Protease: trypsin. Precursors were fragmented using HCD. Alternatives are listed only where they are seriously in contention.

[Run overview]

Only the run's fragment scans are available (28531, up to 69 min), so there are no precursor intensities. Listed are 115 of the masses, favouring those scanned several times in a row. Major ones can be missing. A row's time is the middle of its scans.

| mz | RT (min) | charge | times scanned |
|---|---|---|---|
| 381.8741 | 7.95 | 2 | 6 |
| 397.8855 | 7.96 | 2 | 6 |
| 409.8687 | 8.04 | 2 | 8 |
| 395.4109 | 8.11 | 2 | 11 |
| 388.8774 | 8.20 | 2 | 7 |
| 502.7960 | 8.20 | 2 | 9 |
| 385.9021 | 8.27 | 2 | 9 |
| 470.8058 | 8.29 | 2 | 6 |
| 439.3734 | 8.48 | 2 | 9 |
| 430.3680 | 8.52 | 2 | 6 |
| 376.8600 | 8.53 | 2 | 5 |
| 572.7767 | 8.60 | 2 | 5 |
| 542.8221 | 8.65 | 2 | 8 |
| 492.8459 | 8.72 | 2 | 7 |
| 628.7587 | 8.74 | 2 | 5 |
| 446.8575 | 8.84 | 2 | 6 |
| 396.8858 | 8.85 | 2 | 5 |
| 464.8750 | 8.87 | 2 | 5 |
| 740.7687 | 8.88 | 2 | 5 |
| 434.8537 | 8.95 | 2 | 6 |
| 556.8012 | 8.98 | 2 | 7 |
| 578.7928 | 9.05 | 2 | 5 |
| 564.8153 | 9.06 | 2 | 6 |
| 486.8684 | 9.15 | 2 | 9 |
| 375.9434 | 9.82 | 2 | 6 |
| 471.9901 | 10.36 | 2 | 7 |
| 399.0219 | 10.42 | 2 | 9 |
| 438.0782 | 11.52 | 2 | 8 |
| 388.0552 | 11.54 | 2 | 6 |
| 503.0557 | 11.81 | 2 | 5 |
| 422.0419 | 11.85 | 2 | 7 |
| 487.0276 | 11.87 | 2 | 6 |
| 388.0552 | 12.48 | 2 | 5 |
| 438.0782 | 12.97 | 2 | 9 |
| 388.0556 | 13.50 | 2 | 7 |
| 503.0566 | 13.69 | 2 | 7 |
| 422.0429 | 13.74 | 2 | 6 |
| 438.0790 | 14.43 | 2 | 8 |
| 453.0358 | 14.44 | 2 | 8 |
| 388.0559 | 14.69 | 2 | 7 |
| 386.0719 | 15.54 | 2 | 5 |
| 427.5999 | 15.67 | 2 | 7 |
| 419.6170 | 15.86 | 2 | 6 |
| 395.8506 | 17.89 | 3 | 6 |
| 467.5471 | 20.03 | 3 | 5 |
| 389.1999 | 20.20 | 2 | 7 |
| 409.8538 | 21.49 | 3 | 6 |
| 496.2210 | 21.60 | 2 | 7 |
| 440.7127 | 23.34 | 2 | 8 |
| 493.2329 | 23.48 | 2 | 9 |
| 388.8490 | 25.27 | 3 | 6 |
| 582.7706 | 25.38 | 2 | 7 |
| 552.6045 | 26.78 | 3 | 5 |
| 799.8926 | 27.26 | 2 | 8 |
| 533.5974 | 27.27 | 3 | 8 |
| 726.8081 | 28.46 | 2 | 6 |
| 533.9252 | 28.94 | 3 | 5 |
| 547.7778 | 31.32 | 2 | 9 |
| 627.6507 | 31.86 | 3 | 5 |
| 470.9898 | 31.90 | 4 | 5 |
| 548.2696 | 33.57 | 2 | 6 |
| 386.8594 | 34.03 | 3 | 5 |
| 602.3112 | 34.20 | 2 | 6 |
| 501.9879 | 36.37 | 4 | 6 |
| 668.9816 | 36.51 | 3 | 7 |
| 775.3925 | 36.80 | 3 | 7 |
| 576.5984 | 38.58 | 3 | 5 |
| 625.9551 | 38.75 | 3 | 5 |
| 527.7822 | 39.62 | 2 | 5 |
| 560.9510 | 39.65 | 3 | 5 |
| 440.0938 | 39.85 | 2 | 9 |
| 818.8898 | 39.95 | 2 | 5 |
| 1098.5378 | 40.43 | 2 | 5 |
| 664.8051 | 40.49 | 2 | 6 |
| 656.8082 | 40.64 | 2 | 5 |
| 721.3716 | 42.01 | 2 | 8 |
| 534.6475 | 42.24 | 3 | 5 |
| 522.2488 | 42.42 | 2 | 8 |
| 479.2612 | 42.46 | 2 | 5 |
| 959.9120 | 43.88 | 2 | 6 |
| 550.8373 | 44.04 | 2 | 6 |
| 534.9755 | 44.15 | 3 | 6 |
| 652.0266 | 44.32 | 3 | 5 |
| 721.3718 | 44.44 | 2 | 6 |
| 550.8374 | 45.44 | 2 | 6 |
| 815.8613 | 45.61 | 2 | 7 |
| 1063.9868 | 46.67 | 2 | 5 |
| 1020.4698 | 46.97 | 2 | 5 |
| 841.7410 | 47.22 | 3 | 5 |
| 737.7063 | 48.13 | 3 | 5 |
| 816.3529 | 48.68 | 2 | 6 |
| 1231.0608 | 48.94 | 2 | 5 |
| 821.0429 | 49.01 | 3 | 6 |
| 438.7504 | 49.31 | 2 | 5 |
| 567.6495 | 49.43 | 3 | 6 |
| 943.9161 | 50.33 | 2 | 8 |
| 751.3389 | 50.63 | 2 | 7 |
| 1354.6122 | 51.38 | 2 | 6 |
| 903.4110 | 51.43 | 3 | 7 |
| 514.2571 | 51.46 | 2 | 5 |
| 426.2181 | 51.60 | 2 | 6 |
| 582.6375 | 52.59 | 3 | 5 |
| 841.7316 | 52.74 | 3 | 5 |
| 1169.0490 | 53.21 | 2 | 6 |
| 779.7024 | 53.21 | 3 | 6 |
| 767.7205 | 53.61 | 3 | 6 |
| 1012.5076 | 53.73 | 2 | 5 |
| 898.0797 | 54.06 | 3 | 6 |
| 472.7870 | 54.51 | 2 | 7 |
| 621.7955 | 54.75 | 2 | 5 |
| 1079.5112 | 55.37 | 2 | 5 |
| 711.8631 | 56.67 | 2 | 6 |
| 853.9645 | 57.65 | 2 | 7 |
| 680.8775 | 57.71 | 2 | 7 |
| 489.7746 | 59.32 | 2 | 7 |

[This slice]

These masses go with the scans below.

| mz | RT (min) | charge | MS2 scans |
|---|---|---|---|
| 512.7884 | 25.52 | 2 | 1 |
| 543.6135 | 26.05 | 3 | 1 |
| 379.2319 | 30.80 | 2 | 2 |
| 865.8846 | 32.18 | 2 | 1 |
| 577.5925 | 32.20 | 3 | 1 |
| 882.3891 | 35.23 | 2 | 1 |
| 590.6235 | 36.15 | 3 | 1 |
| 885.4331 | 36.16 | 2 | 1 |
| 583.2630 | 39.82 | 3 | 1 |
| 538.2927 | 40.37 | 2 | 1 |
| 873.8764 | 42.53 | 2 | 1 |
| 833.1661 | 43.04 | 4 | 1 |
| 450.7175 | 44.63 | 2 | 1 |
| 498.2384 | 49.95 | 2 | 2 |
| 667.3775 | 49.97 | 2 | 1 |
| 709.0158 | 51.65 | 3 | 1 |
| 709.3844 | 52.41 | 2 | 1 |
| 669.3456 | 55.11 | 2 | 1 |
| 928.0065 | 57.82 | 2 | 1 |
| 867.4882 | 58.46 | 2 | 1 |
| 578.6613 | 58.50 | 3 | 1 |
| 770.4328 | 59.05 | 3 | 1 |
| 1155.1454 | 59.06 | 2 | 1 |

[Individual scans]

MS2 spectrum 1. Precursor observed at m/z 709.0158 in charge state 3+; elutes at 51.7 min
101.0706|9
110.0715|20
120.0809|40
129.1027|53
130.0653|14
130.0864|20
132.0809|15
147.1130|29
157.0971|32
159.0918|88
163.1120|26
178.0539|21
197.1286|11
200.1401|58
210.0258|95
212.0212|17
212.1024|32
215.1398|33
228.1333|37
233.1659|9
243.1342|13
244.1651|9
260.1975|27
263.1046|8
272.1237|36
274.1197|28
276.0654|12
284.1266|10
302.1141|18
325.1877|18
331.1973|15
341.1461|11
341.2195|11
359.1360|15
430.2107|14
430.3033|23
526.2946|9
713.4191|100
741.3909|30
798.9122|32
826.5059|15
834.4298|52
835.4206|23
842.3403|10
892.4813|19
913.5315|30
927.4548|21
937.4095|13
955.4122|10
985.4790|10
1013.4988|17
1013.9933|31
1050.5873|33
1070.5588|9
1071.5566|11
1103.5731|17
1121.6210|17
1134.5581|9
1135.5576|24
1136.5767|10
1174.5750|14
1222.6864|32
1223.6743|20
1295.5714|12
Rank 1: VGDWADC[Carbamidomethyl]VTAHSLPGEGILK, 0.99
Peaks accounted for:
- 110.0715: imm(H)
- 129.1027: a2
- 130.0864: y1-17
- 147.1130: y1
- 157.0971: b2
- 159.0918: imm(W)
- 260.1975: y2
- 272.1237: b3
- 274.1197: DW-28 internal
- 276.0654: DC[Carbamidomethyl] internal
- 284.1266: PGE internal
- 302.1141: DW internal
- 341.1461: PGEG internal
- 359.1360: GDW internal
- 430.3033: y4
- 713.4191: y7
- 741.3909: y14^2
- 798.9122: y15^2
- 826.5059: y8
- 834.4298: y16^2
- 913.5315: y9
- 927.4548: y17^2
- 1013.4988: y19^2
- 1013.9933: y19^2+i
- 1050.5873: y10
- 1121.6210: y11
- 1222.6864: y12

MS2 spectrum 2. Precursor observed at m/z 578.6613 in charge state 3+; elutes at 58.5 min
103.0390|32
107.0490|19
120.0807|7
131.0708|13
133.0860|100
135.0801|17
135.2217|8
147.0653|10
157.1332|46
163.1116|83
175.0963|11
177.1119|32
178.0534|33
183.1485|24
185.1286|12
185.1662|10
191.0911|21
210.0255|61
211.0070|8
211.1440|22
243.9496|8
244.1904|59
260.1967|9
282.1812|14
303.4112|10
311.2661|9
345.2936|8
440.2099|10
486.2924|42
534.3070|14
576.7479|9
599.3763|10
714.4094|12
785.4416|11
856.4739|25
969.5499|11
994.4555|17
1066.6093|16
Rank 1: AIDSAPLPLAADIPEIK, 0.99
Peaks accounted for:
- 157.1332: a2
- 185.1286: b2
- 260.1967: y2
- 282.1812: APL internal
- 440.2099: b5-18
- 486.2924: y4
- 599.3763: y5
- 714.4094: y6
- 785.4416: y7
- 856.4739: y8
- 1066.6093: y10

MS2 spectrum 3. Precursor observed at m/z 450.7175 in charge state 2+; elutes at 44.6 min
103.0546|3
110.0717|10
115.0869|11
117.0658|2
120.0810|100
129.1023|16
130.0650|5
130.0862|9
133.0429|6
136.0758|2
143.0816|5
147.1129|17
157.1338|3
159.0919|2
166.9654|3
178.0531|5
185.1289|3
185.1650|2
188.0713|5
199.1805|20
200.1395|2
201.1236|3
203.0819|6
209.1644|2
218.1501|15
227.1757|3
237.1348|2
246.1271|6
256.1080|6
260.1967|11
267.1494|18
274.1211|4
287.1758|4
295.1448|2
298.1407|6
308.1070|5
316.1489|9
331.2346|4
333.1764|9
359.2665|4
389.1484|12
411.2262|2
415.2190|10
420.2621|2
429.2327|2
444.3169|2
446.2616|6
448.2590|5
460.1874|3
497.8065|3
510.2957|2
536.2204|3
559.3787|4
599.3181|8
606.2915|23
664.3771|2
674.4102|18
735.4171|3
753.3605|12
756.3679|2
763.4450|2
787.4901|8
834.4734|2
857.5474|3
Rank 1: FFC[Carbamidomethyl]LDAK, 0.99
Peaks accounted for:
- 120.0810: imm(F)
- 129.1023: y1-18
- 130.0862: y1-17
- 133.0429: imm(C(cam))
- 147.1129: y1
- 200.1395: y2-18
- 201.1236: y2-17
- 218.1501: y2
- 246.1271: C[Carbamidomethyl]L-28 internal
- 267.1494: a2
- 274.1211: C[Carbamidomethyl]L internal
- 295.1448: b2
- 308.1070: FC[Carbamidomethyl] internal
- 316.1489: y3-17
- 333.1764: y3
- 389.1484: C[Carbamidomethyl]LD internal
- 429.2327: y4-17
- 446.2616: y4
- 460.1874: C[Carbamidomethyl]LDA internal
- 536.2204: FC[Carbamidomethyl]LD internal
- 606.2915: y5
- 753.3605: y6

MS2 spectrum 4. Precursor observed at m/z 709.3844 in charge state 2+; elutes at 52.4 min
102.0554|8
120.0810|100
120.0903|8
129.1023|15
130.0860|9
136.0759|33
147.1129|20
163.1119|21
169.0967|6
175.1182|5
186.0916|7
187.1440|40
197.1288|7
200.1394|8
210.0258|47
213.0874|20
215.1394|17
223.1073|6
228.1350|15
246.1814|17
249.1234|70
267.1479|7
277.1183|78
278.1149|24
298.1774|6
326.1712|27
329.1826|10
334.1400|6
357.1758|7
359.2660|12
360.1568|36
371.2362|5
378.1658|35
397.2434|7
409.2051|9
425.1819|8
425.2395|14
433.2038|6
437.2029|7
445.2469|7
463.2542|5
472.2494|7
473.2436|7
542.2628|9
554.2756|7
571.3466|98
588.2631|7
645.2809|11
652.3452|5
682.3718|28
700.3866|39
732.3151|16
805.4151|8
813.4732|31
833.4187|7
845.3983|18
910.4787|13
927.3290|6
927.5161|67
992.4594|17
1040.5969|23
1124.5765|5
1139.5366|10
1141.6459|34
Rank 1: FETLNIEPDIVK, 0.99
Peaks accounted for:
- 102.0554: imm(E)
- 120.0810: imm(F)
- 129.1023: y1-18
- 130.0860: y1-17
- 147.1129: y1
- 187.1440: TL-28 internal
- 197.1288: TL-18 internal
- 200.1394: LN-28 internal
- 213.0874: PD internal
- 215.1394: TL internal
- 228.1350: LN internal
- 246.1814: y2
- 249.1234: a2
- 277.1183: b2
- 326.1712: PDI internal
- 329.1826: TLN internal
- 357.1758: NIE internal
- 359.2660: y3
- 360.1568: b3-18
- 378.1658: b3
- 425.2395: PDIV internal
- 473.2436: b4-18
- 571.3466: y5
- 588.2631: b5-17
- 682.3718: y6-18
- 700.3866: y6
- 813.4732: y7
- 927.5161: y8
- 1040.5969: y9
- 1141.6459: y10

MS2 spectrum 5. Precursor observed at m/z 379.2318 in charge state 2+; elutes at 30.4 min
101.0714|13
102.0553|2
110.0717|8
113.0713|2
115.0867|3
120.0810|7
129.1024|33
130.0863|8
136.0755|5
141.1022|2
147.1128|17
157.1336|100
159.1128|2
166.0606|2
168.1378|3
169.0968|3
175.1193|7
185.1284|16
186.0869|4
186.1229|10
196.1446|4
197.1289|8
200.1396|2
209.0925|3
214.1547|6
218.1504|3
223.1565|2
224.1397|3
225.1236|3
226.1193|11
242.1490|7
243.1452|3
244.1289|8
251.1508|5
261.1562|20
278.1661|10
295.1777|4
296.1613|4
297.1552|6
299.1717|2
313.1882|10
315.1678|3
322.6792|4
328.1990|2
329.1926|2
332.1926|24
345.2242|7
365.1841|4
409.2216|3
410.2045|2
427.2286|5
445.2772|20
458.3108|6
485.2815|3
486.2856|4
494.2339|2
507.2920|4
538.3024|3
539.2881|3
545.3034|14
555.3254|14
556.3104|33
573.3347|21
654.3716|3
Rank 1: AIQLANK, 0.85
Peaks accounted for:
- 101.0714: imm(Q)
- 129.1024: y1-18
- 130.0863: y1-17
- 147.1128: y1
- 157.1336: a2
- 185.1284: b2
- 186.0869: AN internal
- 214.1547: IQ-28 internal
- 242.1490: IQ internal
- 243.1452: y2-18
- 244.1289: y2-17
- 261.1562: y2
- 295.1777: b3-18
- 296.1613: b3-17
- 299.1717: LAN internal
- 313.1882: b3
- 315.1678: y3-17
- 332.1926: y3
- 427.2286: QLAN internal
- 445.2772: y4
- 556.3104: y5-17
- 573.3347: y5

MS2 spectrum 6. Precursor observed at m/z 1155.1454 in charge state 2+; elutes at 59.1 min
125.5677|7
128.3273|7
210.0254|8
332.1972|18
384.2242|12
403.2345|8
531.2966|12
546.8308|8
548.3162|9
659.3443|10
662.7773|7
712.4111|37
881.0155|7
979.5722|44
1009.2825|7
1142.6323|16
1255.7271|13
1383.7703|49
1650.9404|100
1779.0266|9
Rank 1: LFAAGAQPAVGALYPAVPFPVPR, 0.90
Peaks accounted for:
- 332.1972: b3
- 403.2345: b4
- 531.2966: b6
- 659.3443: b7
- 712.4111: y6
- 979.5722: y9
- 1142.6323: y10
- 1255.7271: y11
- 1383.7703: y13
- 1650.9404: y16
- 1779.0266: y17

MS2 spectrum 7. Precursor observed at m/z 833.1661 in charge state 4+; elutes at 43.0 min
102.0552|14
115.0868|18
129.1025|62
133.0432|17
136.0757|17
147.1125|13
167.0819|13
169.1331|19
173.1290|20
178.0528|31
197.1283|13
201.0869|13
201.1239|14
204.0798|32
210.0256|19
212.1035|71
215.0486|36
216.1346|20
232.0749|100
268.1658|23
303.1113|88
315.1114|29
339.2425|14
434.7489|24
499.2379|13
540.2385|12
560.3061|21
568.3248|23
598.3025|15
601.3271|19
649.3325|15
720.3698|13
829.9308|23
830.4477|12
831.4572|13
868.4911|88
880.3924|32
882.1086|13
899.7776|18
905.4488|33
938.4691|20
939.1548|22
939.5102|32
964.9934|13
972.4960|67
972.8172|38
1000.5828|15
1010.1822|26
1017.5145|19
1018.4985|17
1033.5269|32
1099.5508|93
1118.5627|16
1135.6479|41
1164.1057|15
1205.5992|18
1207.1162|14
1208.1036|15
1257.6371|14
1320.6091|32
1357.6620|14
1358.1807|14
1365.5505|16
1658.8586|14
Rank 1: AC[Carbamidomethyl]ALTVAETSKPGDAQAPLKDSTGEASIANLDK, 0.99
Peaks accounted for:
- 102.0552: imm(E)
- 129.1025: y1-18
- 133.0432: imm(C(cam))
- 147.1125: y1
- 204.0798: a2
- 232.0749: b2
- 303.1113: b3
- 499.2379: b5-18
- 540.2385: PGDAQA internal
- 560.3061: y5
- 598.3025: b6-18
- 829.9308: y16^2
- 831.4572: y8
- 905.4488: y27^3
- 938.4691: y28^3
- 964.9934: y19^2
- 1017.5145: y10
- 1033.5269: y31^3
- 1099.5508: y22^2
- 1118.5627: y11
- 1205.5992: y12
- 1207.1162: y24^2
- 1257.6371: y25^2
- 1320.6091: y13
- 1357.6620: y27^2
- 1658.8586: y16

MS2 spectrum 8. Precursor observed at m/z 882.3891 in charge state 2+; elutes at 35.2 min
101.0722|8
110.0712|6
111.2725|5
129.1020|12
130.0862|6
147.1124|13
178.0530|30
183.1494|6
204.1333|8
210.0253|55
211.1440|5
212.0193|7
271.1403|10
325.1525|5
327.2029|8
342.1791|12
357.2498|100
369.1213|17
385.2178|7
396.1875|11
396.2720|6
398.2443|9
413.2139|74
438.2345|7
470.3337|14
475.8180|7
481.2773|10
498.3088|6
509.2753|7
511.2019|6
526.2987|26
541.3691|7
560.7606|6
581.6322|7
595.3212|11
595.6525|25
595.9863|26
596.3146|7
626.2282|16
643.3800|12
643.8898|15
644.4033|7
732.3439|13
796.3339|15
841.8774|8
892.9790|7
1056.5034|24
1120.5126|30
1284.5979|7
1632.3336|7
Rank 1: QASENNPNLGIDC[Carbamidomethyl]M[Oxidation]GK, 0.90
Peaks accounted for:
- 101.0722: a1
- 129.1020: y1-18
- 130.0862: y1-17
- 147.1124: y1
- 204.1333: y2
- 511.2019: y4
- 560.7606: y10^2
- 626.2282: y5
- 796.3339: y7
- 1120.5126: y10
- 1284.5979: y12-64

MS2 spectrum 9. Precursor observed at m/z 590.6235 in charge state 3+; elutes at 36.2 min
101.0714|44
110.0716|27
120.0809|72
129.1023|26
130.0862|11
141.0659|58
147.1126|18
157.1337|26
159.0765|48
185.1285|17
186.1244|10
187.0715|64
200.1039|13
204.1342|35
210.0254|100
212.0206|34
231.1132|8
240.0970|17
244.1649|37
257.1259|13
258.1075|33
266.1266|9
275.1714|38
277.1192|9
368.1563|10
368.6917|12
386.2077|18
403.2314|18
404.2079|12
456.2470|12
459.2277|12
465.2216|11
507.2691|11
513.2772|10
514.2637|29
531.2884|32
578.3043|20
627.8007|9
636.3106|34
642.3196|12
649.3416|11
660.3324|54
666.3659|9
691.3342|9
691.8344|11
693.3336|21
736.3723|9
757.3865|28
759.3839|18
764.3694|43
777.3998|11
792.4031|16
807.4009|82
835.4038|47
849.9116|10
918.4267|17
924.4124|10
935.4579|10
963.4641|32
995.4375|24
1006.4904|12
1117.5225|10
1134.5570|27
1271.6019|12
Rank 1: ADALQHGAAQFEQQAGK, 0.99
Peaks accounted for:
- 101.0714: imm(Q)
- 110.0716: imm(H)
- 120.0809: imm(F)
- 129.1023: y1-18
- 130.0862: y1-17
- 147.1126: y1
- 157.1337: AL-28 internal
- 159.0765: a2
- 185.1285: AL internal
- 186.1244: y2-18
- 187.0715: b2
- 200.1039: AQ internal
- 204.1342: y2
- 240.0970: b3-18
- 257.1259: QQ internal
- 258.1075: b3
- 266.1266: QH internal
- 275.1714: y3
- 277.1192: FE internal
- 386.2077: y4-17
- 403.2314: y4
- 404.2079: y7^2
- 459.2277: y8-18^2
- 514.2637: y5-17
- 531.2884: y5
- 627.8007: y12-17^2
- 636.3106: b6
- 642.3196: y6-18
- 660.3324: y6
- 691.3342: y13-18^2
- 691.8344: y13-17^2
- 693.3336: b7
- 736.3723: a8
- 764.3694: b8
- 792.4031: y15^2
- 807.4009: y7
- 835.4038: b9
- 849.9116: y16^2
- 918.4267: y8-17
- 935.4579: y8
- 963.4641: b10
- 1006.4904: y9
- 1117.5225: y11-17
- 1134.5570: y11
- 1271.6019: y12

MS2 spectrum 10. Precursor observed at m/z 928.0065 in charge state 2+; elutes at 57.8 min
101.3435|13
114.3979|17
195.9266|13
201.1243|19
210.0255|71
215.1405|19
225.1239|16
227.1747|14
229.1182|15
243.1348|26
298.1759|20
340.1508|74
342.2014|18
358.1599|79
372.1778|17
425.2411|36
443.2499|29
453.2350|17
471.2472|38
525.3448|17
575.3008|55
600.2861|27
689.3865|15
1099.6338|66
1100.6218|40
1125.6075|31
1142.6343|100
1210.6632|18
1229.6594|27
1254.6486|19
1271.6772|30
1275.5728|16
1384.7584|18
Rank 1: ELDILEPTVIR[Deamidated]GEELK, 0.40
Peaks accounted for:
- 201.1243: TV internal
- 215.1405: a2
- 225.1239: b2-18
- 227.1747: IL internal
- 229.1182: LD internal
- 243.1348: b2
- 298.1759: PTV internal
- 340.1508: b3-18
- 342.2014: LDI internal
- 358.1599: b3
- 372.1778: EEL internal
- 443.2499: a4
- 453.2350: b4-18
- 471.2472: b4
- 575.3008: y5
- 1125.6075: y10-17
- 1142.6343: y10
- 1254.6486: y11-17
- 1271.6772: y11
- 1384.7584: y12

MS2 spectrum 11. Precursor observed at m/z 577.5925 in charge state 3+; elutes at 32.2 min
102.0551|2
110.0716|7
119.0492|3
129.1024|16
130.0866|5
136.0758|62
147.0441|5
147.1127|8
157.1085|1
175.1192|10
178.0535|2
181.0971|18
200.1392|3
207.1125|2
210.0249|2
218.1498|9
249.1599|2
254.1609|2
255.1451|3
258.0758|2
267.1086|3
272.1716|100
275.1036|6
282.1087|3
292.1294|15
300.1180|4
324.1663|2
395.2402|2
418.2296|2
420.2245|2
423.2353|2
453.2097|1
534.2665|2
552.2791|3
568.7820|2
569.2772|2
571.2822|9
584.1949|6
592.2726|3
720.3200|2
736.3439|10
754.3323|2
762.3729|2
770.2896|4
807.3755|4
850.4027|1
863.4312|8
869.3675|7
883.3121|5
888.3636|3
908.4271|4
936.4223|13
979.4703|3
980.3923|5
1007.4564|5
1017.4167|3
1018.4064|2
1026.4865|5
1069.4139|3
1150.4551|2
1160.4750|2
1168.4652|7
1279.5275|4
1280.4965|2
Rank 1: YQVSVHESDDPSDPR, 0.90
Peaks accounted for:
- 102.0551: imm(E)
- 110.0716: imm(H)
- 136.0758: imm(Y)
- 157.1085: y1-18
- 175.1192: y1
- 254.1609: y2-18
- 255.1451: y2-17
- 267.1086: HE internal
- 272.1716: y2
- 275.1036: b2-17
- 282.1087: DPS-18 internal
- 292.1294: b2
- 300.1180: DPS internal
- 324.1663: SVH internal
- 423.2353: VSVH internal
- 453.2097: SVHE internal
- 571.2822: y5
- 720.3200: y13^2
- 888.3636: y8
- 1017.4167: y9
- 1160.4750: b10

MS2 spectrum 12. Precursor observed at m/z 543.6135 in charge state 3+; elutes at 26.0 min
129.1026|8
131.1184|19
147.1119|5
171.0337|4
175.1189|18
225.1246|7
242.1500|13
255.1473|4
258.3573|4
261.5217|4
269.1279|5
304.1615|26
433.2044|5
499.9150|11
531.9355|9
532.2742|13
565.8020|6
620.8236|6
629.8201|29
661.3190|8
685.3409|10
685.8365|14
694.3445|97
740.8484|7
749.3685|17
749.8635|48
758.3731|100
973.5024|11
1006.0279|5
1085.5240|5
Rank 1: IQEERPSKEVEER, 0.99
Peaks accounted for:
- 175.1189: y1
- 225.1246: b2-17
- 242.1500: b2
- 304.1615: y2
- 433.2044: y3
- 532.2742: y4
- 620.8236: y10-18^2
- 629.8201: y10^2
- 661.3190: y5
- 685.3409: y11-18^2
- 685.8365: y11-17^2
- 694.3445: y11^2
- 749.3685: y12-18^2
- 749.8635: y12-17^2
- 758.3731: y12^2
- 973.5024: y8

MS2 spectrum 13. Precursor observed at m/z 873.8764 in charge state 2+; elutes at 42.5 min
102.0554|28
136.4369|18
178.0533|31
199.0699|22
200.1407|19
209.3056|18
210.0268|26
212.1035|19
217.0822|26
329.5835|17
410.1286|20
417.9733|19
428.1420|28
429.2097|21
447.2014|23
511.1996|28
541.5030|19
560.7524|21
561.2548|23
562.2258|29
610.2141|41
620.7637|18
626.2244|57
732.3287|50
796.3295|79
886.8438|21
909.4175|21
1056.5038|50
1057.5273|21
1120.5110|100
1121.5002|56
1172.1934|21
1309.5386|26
Against scan 8, this peptide measures about 17.03 Da lighter. Shared peaks include scan 8's y4, y5, y7, y10 and y10^2.
Rank 1: [Gln->pyro-Glu]-QASENNPNLGIDC[Carbamidomethyl]M[Oxidation]GK, 0.90
Peaks accounted for:
- 102.0554: imm(E)
- 447.2014: y4-64
- 511.1996: y4
- 560.7524: y10^2
- 561.2548: y10^2+i
- 562.2258: y5-64
- 610.2141: b6-17
- 626.2244: y5
- 732.3287: y7-64
- 796.3295: y7
- 909.4175: y8
- 1056.5038: y10-64
- 1120.5110: y10
- 1121.5002: b11

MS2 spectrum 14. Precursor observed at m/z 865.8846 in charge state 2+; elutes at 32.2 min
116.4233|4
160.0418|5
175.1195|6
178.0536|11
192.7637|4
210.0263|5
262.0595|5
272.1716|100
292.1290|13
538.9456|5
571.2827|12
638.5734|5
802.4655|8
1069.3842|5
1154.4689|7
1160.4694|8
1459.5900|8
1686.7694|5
Same neutral mass as scan 11, in a different charge state and at about the same time. Recurring here: scan 11's b2, y1, y2 and y5.
Rank 1: YQVSVHESDDPSDPR, 0.90
Peaks accounted for:
- 175.1195: y1
- 272.1716: y2
- 292.1290: b2
- 571.2827: y5
- 1154.4689: y10
- 1459.5900: b13

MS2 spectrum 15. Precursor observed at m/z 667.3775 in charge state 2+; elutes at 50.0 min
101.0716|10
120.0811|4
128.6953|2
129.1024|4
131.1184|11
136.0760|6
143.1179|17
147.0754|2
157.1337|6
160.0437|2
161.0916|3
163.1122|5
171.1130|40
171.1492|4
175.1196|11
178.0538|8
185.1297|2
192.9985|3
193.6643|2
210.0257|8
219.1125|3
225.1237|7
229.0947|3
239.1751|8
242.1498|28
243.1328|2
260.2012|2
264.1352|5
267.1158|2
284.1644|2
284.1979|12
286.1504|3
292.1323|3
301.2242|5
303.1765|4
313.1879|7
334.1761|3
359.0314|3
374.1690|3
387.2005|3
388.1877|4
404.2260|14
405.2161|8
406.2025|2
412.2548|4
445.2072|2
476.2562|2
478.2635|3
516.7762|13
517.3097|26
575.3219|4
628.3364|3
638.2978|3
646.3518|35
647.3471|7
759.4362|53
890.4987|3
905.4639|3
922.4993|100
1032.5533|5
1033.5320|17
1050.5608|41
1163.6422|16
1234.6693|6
Rank 1: VALQYLELTQR, 0.99
Peaks accounted for:
- 101.0716: imm(Q)
- 136.0760: imm(Y)
- 143.1179: a2
- 157.1337: AL-28 internal
- 171.1130: b2
- 175.1196: y1
- 185.1297: AL internal
- 225.1237: LE-18 internal
- 242.1498: LQ internal
- 243.1328: LE internal
- 284.1979: b3
- 286.1504: y2-17
- 303.1765: y2
- 313.1879: ALQ internal
- 387.2005: y3-17
- 404.2260: y3
- 405.2161: LQY internal
- 412.2548: b4
- 516.7762: y8-18^2
- 517.3097: y4
- 575.3219: b5
- 628.3364: y5-18
- 646.3518: y5
- 759.4362: y6
- 905.4639: y7-17
- 922.4993: y7
- 1032.5533: y8-18
- 1033.5320: y8-17
- 1050.5608: y8
- 1163.6422: y9
- 1234.6693: y10

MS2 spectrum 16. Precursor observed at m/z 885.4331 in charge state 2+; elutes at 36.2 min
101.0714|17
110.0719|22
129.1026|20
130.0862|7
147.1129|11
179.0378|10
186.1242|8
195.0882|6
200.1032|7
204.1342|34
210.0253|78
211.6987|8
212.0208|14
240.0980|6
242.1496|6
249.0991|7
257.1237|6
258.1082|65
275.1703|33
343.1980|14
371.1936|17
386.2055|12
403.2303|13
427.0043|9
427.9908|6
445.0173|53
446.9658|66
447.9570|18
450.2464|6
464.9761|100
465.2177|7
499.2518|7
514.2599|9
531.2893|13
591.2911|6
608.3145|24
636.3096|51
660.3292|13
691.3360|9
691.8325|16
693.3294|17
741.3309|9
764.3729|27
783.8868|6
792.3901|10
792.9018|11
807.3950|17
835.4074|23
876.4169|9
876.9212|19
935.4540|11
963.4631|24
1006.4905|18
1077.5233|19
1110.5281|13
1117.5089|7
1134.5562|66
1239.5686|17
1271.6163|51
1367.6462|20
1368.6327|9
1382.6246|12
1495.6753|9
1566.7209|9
The same neutral mass as scan 9, at another charge and at about the same time. Shared peaks include scan 9's y5, y6, y7, y8, y9, y11, y12 and y15^2.
Rank 1: ADALQHGAAQFEQQAGK, 0.99
Peaks accounted for:
- 101.0714: imm(Q)
- 110.0719: imm(H)
- 129.1026: y1-18
- 130.0862: y1-17
- 147.1129: y1
- 186.1242: y2-18
- 195.0882: HG internal
- 200.1032: AQ internal
- 204.1342: y2
- 240.0980: b3-18
- 242.1496: LQ internal
- 257.1237: QQ internal
- 258.1082: b3
- 275.1703: y3
- 343.1980: a4
- 371.1936: b4
- 386.2055: y4-17
- 403.2303: y4
- 450.2464: ALQH internal
- 499.2518: b5
- 514.2599: y5-17
- 531.2893: y5
- 608.3145: a6
- 636.3096: b6
- 660.3292: y6
- 691.3360: y13-18^2
- 691.8325: y13-17^2
- 693.3294: b7
- 764.3729: b8
- 783.8868: y15-17^2
- 792.3901: y15^2
- 807.3950: y7
- 835.4074: b9
- 876.4169: precursor-18^2
- 876.9212: precursor-17^2
- 935.4540: y8
- 963.4631: b10
- 1006.4905: y9
- 1077.5233: y10
- 1110.5281: b11
- 1117.5089: y11-17
- 1134.5562: y11
- 1239.5686: b12
- 1271.6163: y12
- 1367.6462: b13
- 1382.6246: y13-17
- 1495.6753: b14
- 1566.7209: b15

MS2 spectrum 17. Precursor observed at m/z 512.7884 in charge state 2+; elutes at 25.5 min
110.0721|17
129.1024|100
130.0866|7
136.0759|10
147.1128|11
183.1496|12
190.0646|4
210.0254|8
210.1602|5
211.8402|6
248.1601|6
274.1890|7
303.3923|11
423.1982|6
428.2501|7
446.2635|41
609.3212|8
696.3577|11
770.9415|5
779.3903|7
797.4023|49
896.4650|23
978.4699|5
Rank 1: KVTSYPTTK, 0.99
Peaks accounted for:
- 129.1024: y1-18
- 130.0866: y1-17
- 136.0759: imm(Y)
- 147.1128: y1
- 210.1602: b2-18
- 248.1601: y2
- 428.2501: y4-18
- 446.2635: y4
- 609.3212: y5
- 696.3577: y6
- 779.3903: y7-18
- 797.4023: y7
- 896.4650: y8

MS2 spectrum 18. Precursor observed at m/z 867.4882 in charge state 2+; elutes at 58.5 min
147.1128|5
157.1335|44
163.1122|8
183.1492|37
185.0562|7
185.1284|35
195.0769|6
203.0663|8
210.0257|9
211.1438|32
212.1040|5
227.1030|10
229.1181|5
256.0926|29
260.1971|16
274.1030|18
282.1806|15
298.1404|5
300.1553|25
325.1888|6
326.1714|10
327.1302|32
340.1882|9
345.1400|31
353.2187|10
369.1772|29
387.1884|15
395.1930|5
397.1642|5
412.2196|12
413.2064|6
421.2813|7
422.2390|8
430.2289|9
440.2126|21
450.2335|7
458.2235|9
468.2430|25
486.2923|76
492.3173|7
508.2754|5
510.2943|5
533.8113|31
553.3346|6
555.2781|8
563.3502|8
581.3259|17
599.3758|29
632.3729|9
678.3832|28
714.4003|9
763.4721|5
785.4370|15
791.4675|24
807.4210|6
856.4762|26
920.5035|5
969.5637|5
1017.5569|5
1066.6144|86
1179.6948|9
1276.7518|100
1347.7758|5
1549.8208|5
Same neutral mass as scan 2, in a different charge state and at about the same time. Shared peaks include that scan's b2, y2, y4, y5, y6, y7, y8 and y10.
Rank 1: AIDSAPLPLAADIPEIK, 0.99
Peaks accounted for:
- 147.1128: y1
- 157.1335: a2
- 183.1492: PL-28 internal
- 185.0562: DS-18 internal
- 185.1284: b2
- 203.0663: DS internal
- 211.1438: PL internal
- 227.1030: PE internal
- 229.1181: ID internal
- 256.0926: DSA-18 internal
- 260.1971: y2
- 274.1030: DSA internal
- 282.1806: APL internal
- 300.1553: b3
- 326.1714: DIP internal
- 340.1882: IPE internal
- 353.2187: PLAA internal
- 369.1772: b4-18
- 387.1884: b4
- 421.2813: PLPL internal
- 430.2289: a5
- 440.2126: b5-18
- 458.2235: b5
- 468.2430: PLAAD internal
- 486.2923: y4
- 492.3173: PLPLA internal
- 533.8113: y10^2
- 555.2781: b6
- 581.3259: PLAADI internal
- 599.3758: y5
- 714.4003: y6
- 785.4370: y7
- 856.4762: y8
- 969.5637: y9
- 1066.6144: y10
- 1179.6948: y11
- 1276.7518: y12
- 1347.7758: y13

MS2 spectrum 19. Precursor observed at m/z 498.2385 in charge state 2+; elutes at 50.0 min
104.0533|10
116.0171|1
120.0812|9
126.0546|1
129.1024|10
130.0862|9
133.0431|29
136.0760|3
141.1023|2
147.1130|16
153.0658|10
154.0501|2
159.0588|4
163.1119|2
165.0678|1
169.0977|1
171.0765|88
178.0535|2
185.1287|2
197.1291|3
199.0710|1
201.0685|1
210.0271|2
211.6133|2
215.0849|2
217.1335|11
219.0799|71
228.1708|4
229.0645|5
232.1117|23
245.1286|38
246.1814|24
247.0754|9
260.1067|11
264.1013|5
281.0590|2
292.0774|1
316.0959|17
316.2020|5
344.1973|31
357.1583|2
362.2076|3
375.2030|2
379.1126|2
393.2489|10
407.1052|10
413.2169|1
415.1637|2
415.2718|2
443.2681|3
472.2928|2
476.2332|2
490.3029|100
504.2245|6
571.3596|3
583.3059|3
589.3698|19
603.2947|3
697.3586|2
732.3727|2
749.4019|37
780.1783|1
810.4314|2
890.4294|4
Rank 1: DMC[Carbamidomethyl]VPFVK, 0.99
Peaks accounted for:
- 104.0533: imm(M)
- 120.0812: imm(F)
- 129.1024: y1-18
- 130.0862: y1-17
- 133.0431: imm(C(cam))
- 147.1130: y1
- 197.1291: VP internal
- 217.1335: PF-28 internal
- 219.0799: a2
- 228.1708: y2-18
- 229.0645: b2-18
- 232.1117: C[Carbamidomethyl]V-28 internal
- 245.1286: PF internal
- 246.1814: y2
- 247.0754: b2
- 260.1067: C[Carbamidomethyl]V internal
- 292.0774: MC[Carbamidomethyl] internal
- 344.1973: VPF internal
- 357.1583: C[Carbamidomethyl]VP internal
- 375.2030: y6^2
- 379.1126: a3
- 393.2489: y3
- 407.1052: b3
- 443.2681: VPFV internal
- 472.2928: y4-18
- 490.3029: y4
- 504.2245: C[Carbamidomethyl]VPF internal
- 589.3698: y5
- 732.3727: y6-17
- 749.4019: y6

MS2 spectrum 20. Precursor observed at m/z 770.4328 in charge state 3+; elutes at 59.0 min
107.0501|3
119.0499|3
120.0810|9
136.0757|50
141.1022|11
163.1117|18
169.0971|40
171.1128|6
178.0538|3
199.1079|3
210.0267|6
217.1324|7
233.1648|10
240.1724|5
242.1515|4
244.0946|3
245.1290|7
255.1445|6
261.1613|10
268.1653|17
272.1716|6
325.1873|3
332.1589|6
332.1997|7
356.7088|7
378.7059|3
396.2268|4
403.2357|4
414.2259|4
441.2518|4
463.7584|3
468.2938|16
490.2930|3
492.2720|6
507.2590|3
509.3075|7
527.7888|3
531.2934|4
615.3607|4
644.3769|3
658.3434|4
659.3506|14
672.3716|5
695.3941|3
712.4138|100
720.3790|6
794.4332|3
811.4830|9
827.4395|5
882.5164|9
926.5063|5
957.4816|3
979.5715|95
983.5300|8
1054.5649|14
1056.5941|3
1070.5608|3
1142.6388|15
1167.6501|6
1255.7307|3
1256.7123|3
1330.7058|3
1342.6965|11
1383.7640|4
The same neutral mass as scan 6, at another charge and at about the same time. Recurring here: scan 6's b4, b6, b7, y6, y9, y10, y11 and y13.
Rank 1: LFAAGAQPAVGALYPAVPFPVPR, 0.99
Peaks accounted for:
- 120.0810: imm(F)
- 136.0757: imm(Y)
- 141.1022: PA-28 internal
- 169.0971: PA internal
- 171.1128: AV internal
- 217.1324: PF-28 internal
- 233.1648: a2
- 242.1515: GAL internal
- 245.1290: PF internal
- 255.1445: y2-17
- 261.1613: b2
- 268.1653: PAV internal
- 272.1716: y2
- 325.1873: PAVG internal
- 332.1589: YPA internal
- 332.1997: b3
- 356.7088: y6^2
- 396.2268: QPAV internal
- 403.2357: b4
- 441.2518: VPFP internal
- 468.2938: y4
- 490.2930: y9^2
- 509.3075: PAVGAL internal
- 531.2934: b6
- 615.3607: y5
- 659.3506: b7
- 695.3941: y6-17
- 712.4138: y6
- 811.4830: y7
- 827.4395: b9
- 882.5164: y8
- 926.5063: b10
- 979.5715: y9
- 983.5300: b11
- 1054.5649: b12
- 1142.6388: y10
- 1167.6501: b13
- 1255.7307: y11
- 1330.7058: b14
- 1383.7640: y13

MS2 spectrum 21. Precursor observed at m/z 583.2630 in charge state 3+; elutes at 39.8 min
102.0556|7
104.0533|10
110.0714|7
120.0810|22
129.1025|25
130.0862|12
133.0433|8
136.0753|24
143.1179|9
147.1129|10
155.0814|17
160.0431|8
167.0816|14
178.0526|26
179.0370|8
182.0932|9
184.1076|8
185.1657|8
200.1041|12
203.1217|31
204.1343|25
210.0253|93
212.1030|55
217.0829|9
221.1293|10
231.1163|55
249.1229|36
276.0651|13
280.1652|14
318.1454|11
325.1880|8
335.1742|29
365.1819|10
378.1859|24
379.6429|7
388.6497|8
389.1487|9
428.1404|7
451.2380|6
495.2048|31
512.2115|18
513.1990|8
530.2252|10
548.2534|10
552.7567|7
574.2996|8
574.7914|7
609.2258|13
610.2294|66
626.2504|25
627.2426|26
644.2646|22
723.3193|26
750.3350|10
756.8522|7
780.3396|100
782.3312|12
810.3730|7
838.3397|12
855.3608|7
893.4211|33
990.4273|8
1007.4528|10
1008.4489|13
Compared with scan 8, this peptide measures about 16.00 Da lighter. Shared peaks include scan 8's y1 and y2. Shifted by that mass, divided by the ion's charge: that scan's y4 to 495.2048, y5 to 610.2294, y7 to 780.3396, y10^2 to 552.7567.
Rank 1: QASENNPNLGIDC[Carbamidomethyl]MGK, 0.99
Peaks accounted for:
- 102.0556: imm(E)
- 104.0533: imm(M)
- 129.1025: y1-18
- 130.0862: y1-17
- 133.0433: imm(C(cam))
- 147.1129: y1
- 182.0932: b2-18
- 184.1076: NP-28 internal
- 200.1041: b2
- 204.1343: y2
- 212.1030: NP internal
- 217.0829: SE internal
- 276.0651: DC[Carbamidomethyl] internal
- 318.1454: y3-17
- 325.1880: PNL internal
- 335.1742: y3
- 389.1487: IDC[Carbamidomethyl] internal
- 495.2048: y4
- 512.2115: b5-18
- 513.1990: b5-17
- 530.2252: b5
- 552.7567: y10^2
- 610.2294: y5
- 626.2504: b6-18
- 627.2426: b6-17
- 644.2646: b6
- 723.3193: y6
- 780.3396: y7
- 810.3730: y15^2
- 838.3397: b8-17
- 855.3608: b8
- 893.4211: y8
- 990.4273: y9-17
- 1007.4528: y9
- 1008.4489: b10-17

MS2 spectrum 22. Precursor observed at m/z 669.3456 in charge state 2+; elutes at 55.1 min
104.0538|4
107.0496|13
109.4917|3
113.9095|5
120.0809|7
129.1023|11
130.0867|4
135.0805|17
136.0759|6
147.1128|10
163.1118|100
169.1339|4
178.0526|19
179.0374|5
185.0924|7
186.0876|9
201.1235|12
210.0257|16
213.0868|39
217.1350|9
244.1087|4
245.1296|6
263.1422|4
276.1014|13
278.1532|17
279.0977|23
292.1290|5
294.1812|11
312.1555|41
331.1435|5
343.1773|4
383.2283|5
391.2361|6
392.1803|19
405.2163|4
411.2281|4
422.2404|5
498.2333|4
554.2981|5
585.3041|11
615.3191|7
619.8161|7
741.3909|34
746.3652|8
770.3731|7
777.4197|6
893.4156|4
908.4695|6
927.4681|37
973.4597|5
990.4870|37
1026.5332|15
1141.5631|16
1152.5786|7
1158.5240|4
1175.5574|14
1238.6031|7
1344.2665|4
Rank 1: VPDVWGVYQFK, 0.99
Peaks accounted for:
- 120.0809: imm(F)
- 129.1023: y1-18
- 130.0867: y1-17
- 136.0759: imm(Y)
- 147.1128: y1
- 169.1339: a2
- 294.1812: y2
- 312.1555: b3
- 343.1773: VWG internal
- 383.2283: a4
- 405.2163: y3-17
- 411.2281: b4
- 422.2404: y3
- 498.2333: PDVW internal
- 585.3041: y4
- 619.8161: y10^2
- 741.3909: y6
- 927.4681: y7
- 1026.5332: y8
- 1141.5631: y9
- 1238.6031: y10

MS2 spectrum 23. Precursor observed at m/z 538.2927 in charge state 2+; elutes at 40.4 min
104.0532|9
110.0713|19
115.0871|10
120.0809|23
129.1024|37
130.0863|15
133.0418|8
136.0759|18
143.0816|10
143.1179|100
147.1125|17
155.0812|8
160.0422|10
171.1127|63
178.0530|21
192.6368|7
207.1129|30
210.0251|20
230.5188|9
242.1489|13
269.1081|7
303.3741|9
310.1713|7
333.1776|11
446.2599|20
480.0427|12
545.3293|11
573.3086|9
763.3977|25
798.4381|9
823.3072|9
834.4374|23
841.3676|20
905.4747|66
Rank 1: AVAASMVLADK, 0.99
Peaks accounted for:
- 104.0532: imm(M)
- 115.0871: AA-28 internal
- 129.1024: y1-18
- 130.0863: y1-17
- 143.0816: AA internal
- 143.1179: a2
- 147.1125: y1
- 171.1127: b2
- 242.1489: b3
- 333.1776: y3
- 446.2599: y4
- 545.3293: y5
- 763.3977: y7
- 834.4374: y8
- 905.4747: y9

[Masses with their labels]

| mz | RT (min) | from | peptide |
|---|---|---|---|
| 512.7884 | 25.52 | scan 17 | KVTSYPTTK |
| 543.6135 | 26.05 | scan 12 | IQEERPSKEVEER |
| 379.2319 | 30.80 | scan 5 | AIQLANK |
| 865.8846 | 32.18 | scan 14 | YQVSVHESDDPSDPR |
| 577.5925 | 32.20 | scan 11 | YQVSVHESDDPSDPR |
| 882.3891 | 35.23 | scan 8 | QASENNPNLGIDC[Carbamidomethyl]M[Oxidation]GK |
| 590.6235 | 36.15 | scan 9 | ADALQHGAAQFEQQAGK |
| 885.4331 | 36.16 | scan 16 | ADALQHGAAQFEQQAGK |
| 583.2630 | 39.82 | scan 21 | QASENNPNLGIDC[Carbamidomethyl]MGK |
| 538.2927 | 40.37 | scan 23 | AVAASMVLADK |
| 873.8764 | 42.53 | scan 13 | [Gln->pyro-Glu]-QASENNPNLGIDC[Carbamidomethyl]M[Oxidation]GK |
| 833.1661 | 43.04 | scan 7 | AC[Carbamidomethyl]ALTVAETSKPGDAQAPLKDSTGEASIANLDK |
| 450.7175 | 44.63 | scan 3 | FFC[Carbamidomethyl]LDAK |
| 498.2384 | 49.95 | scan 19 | DMC[Carbamidomethyl]VPFVK |
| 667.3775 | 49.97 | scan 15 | VALQYLELTQR |
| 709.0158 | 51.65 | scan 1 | VGDWADC[Carbamidomethyl]VTAHSLPGEGILK |
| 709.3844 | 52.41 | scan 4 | FETLNIEPDIVK |
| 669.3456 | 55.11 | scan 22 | VPDVWGVYQFK |
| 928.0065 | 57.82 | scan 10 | ELDILEPTVIR[Deamidated]GEELK (only a guess) |
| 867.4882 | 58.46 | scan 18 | AIDSAPLPLAADIPEIK |
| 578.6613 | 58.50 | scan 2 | AIDSAPLPLAADIPEIK |
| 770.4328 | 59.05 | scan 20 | LFAAGAQPAVGALYPAVPFPVPR |
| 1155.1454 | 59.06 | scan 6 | LFAAGAQPAVGALYPAVPFPVPR |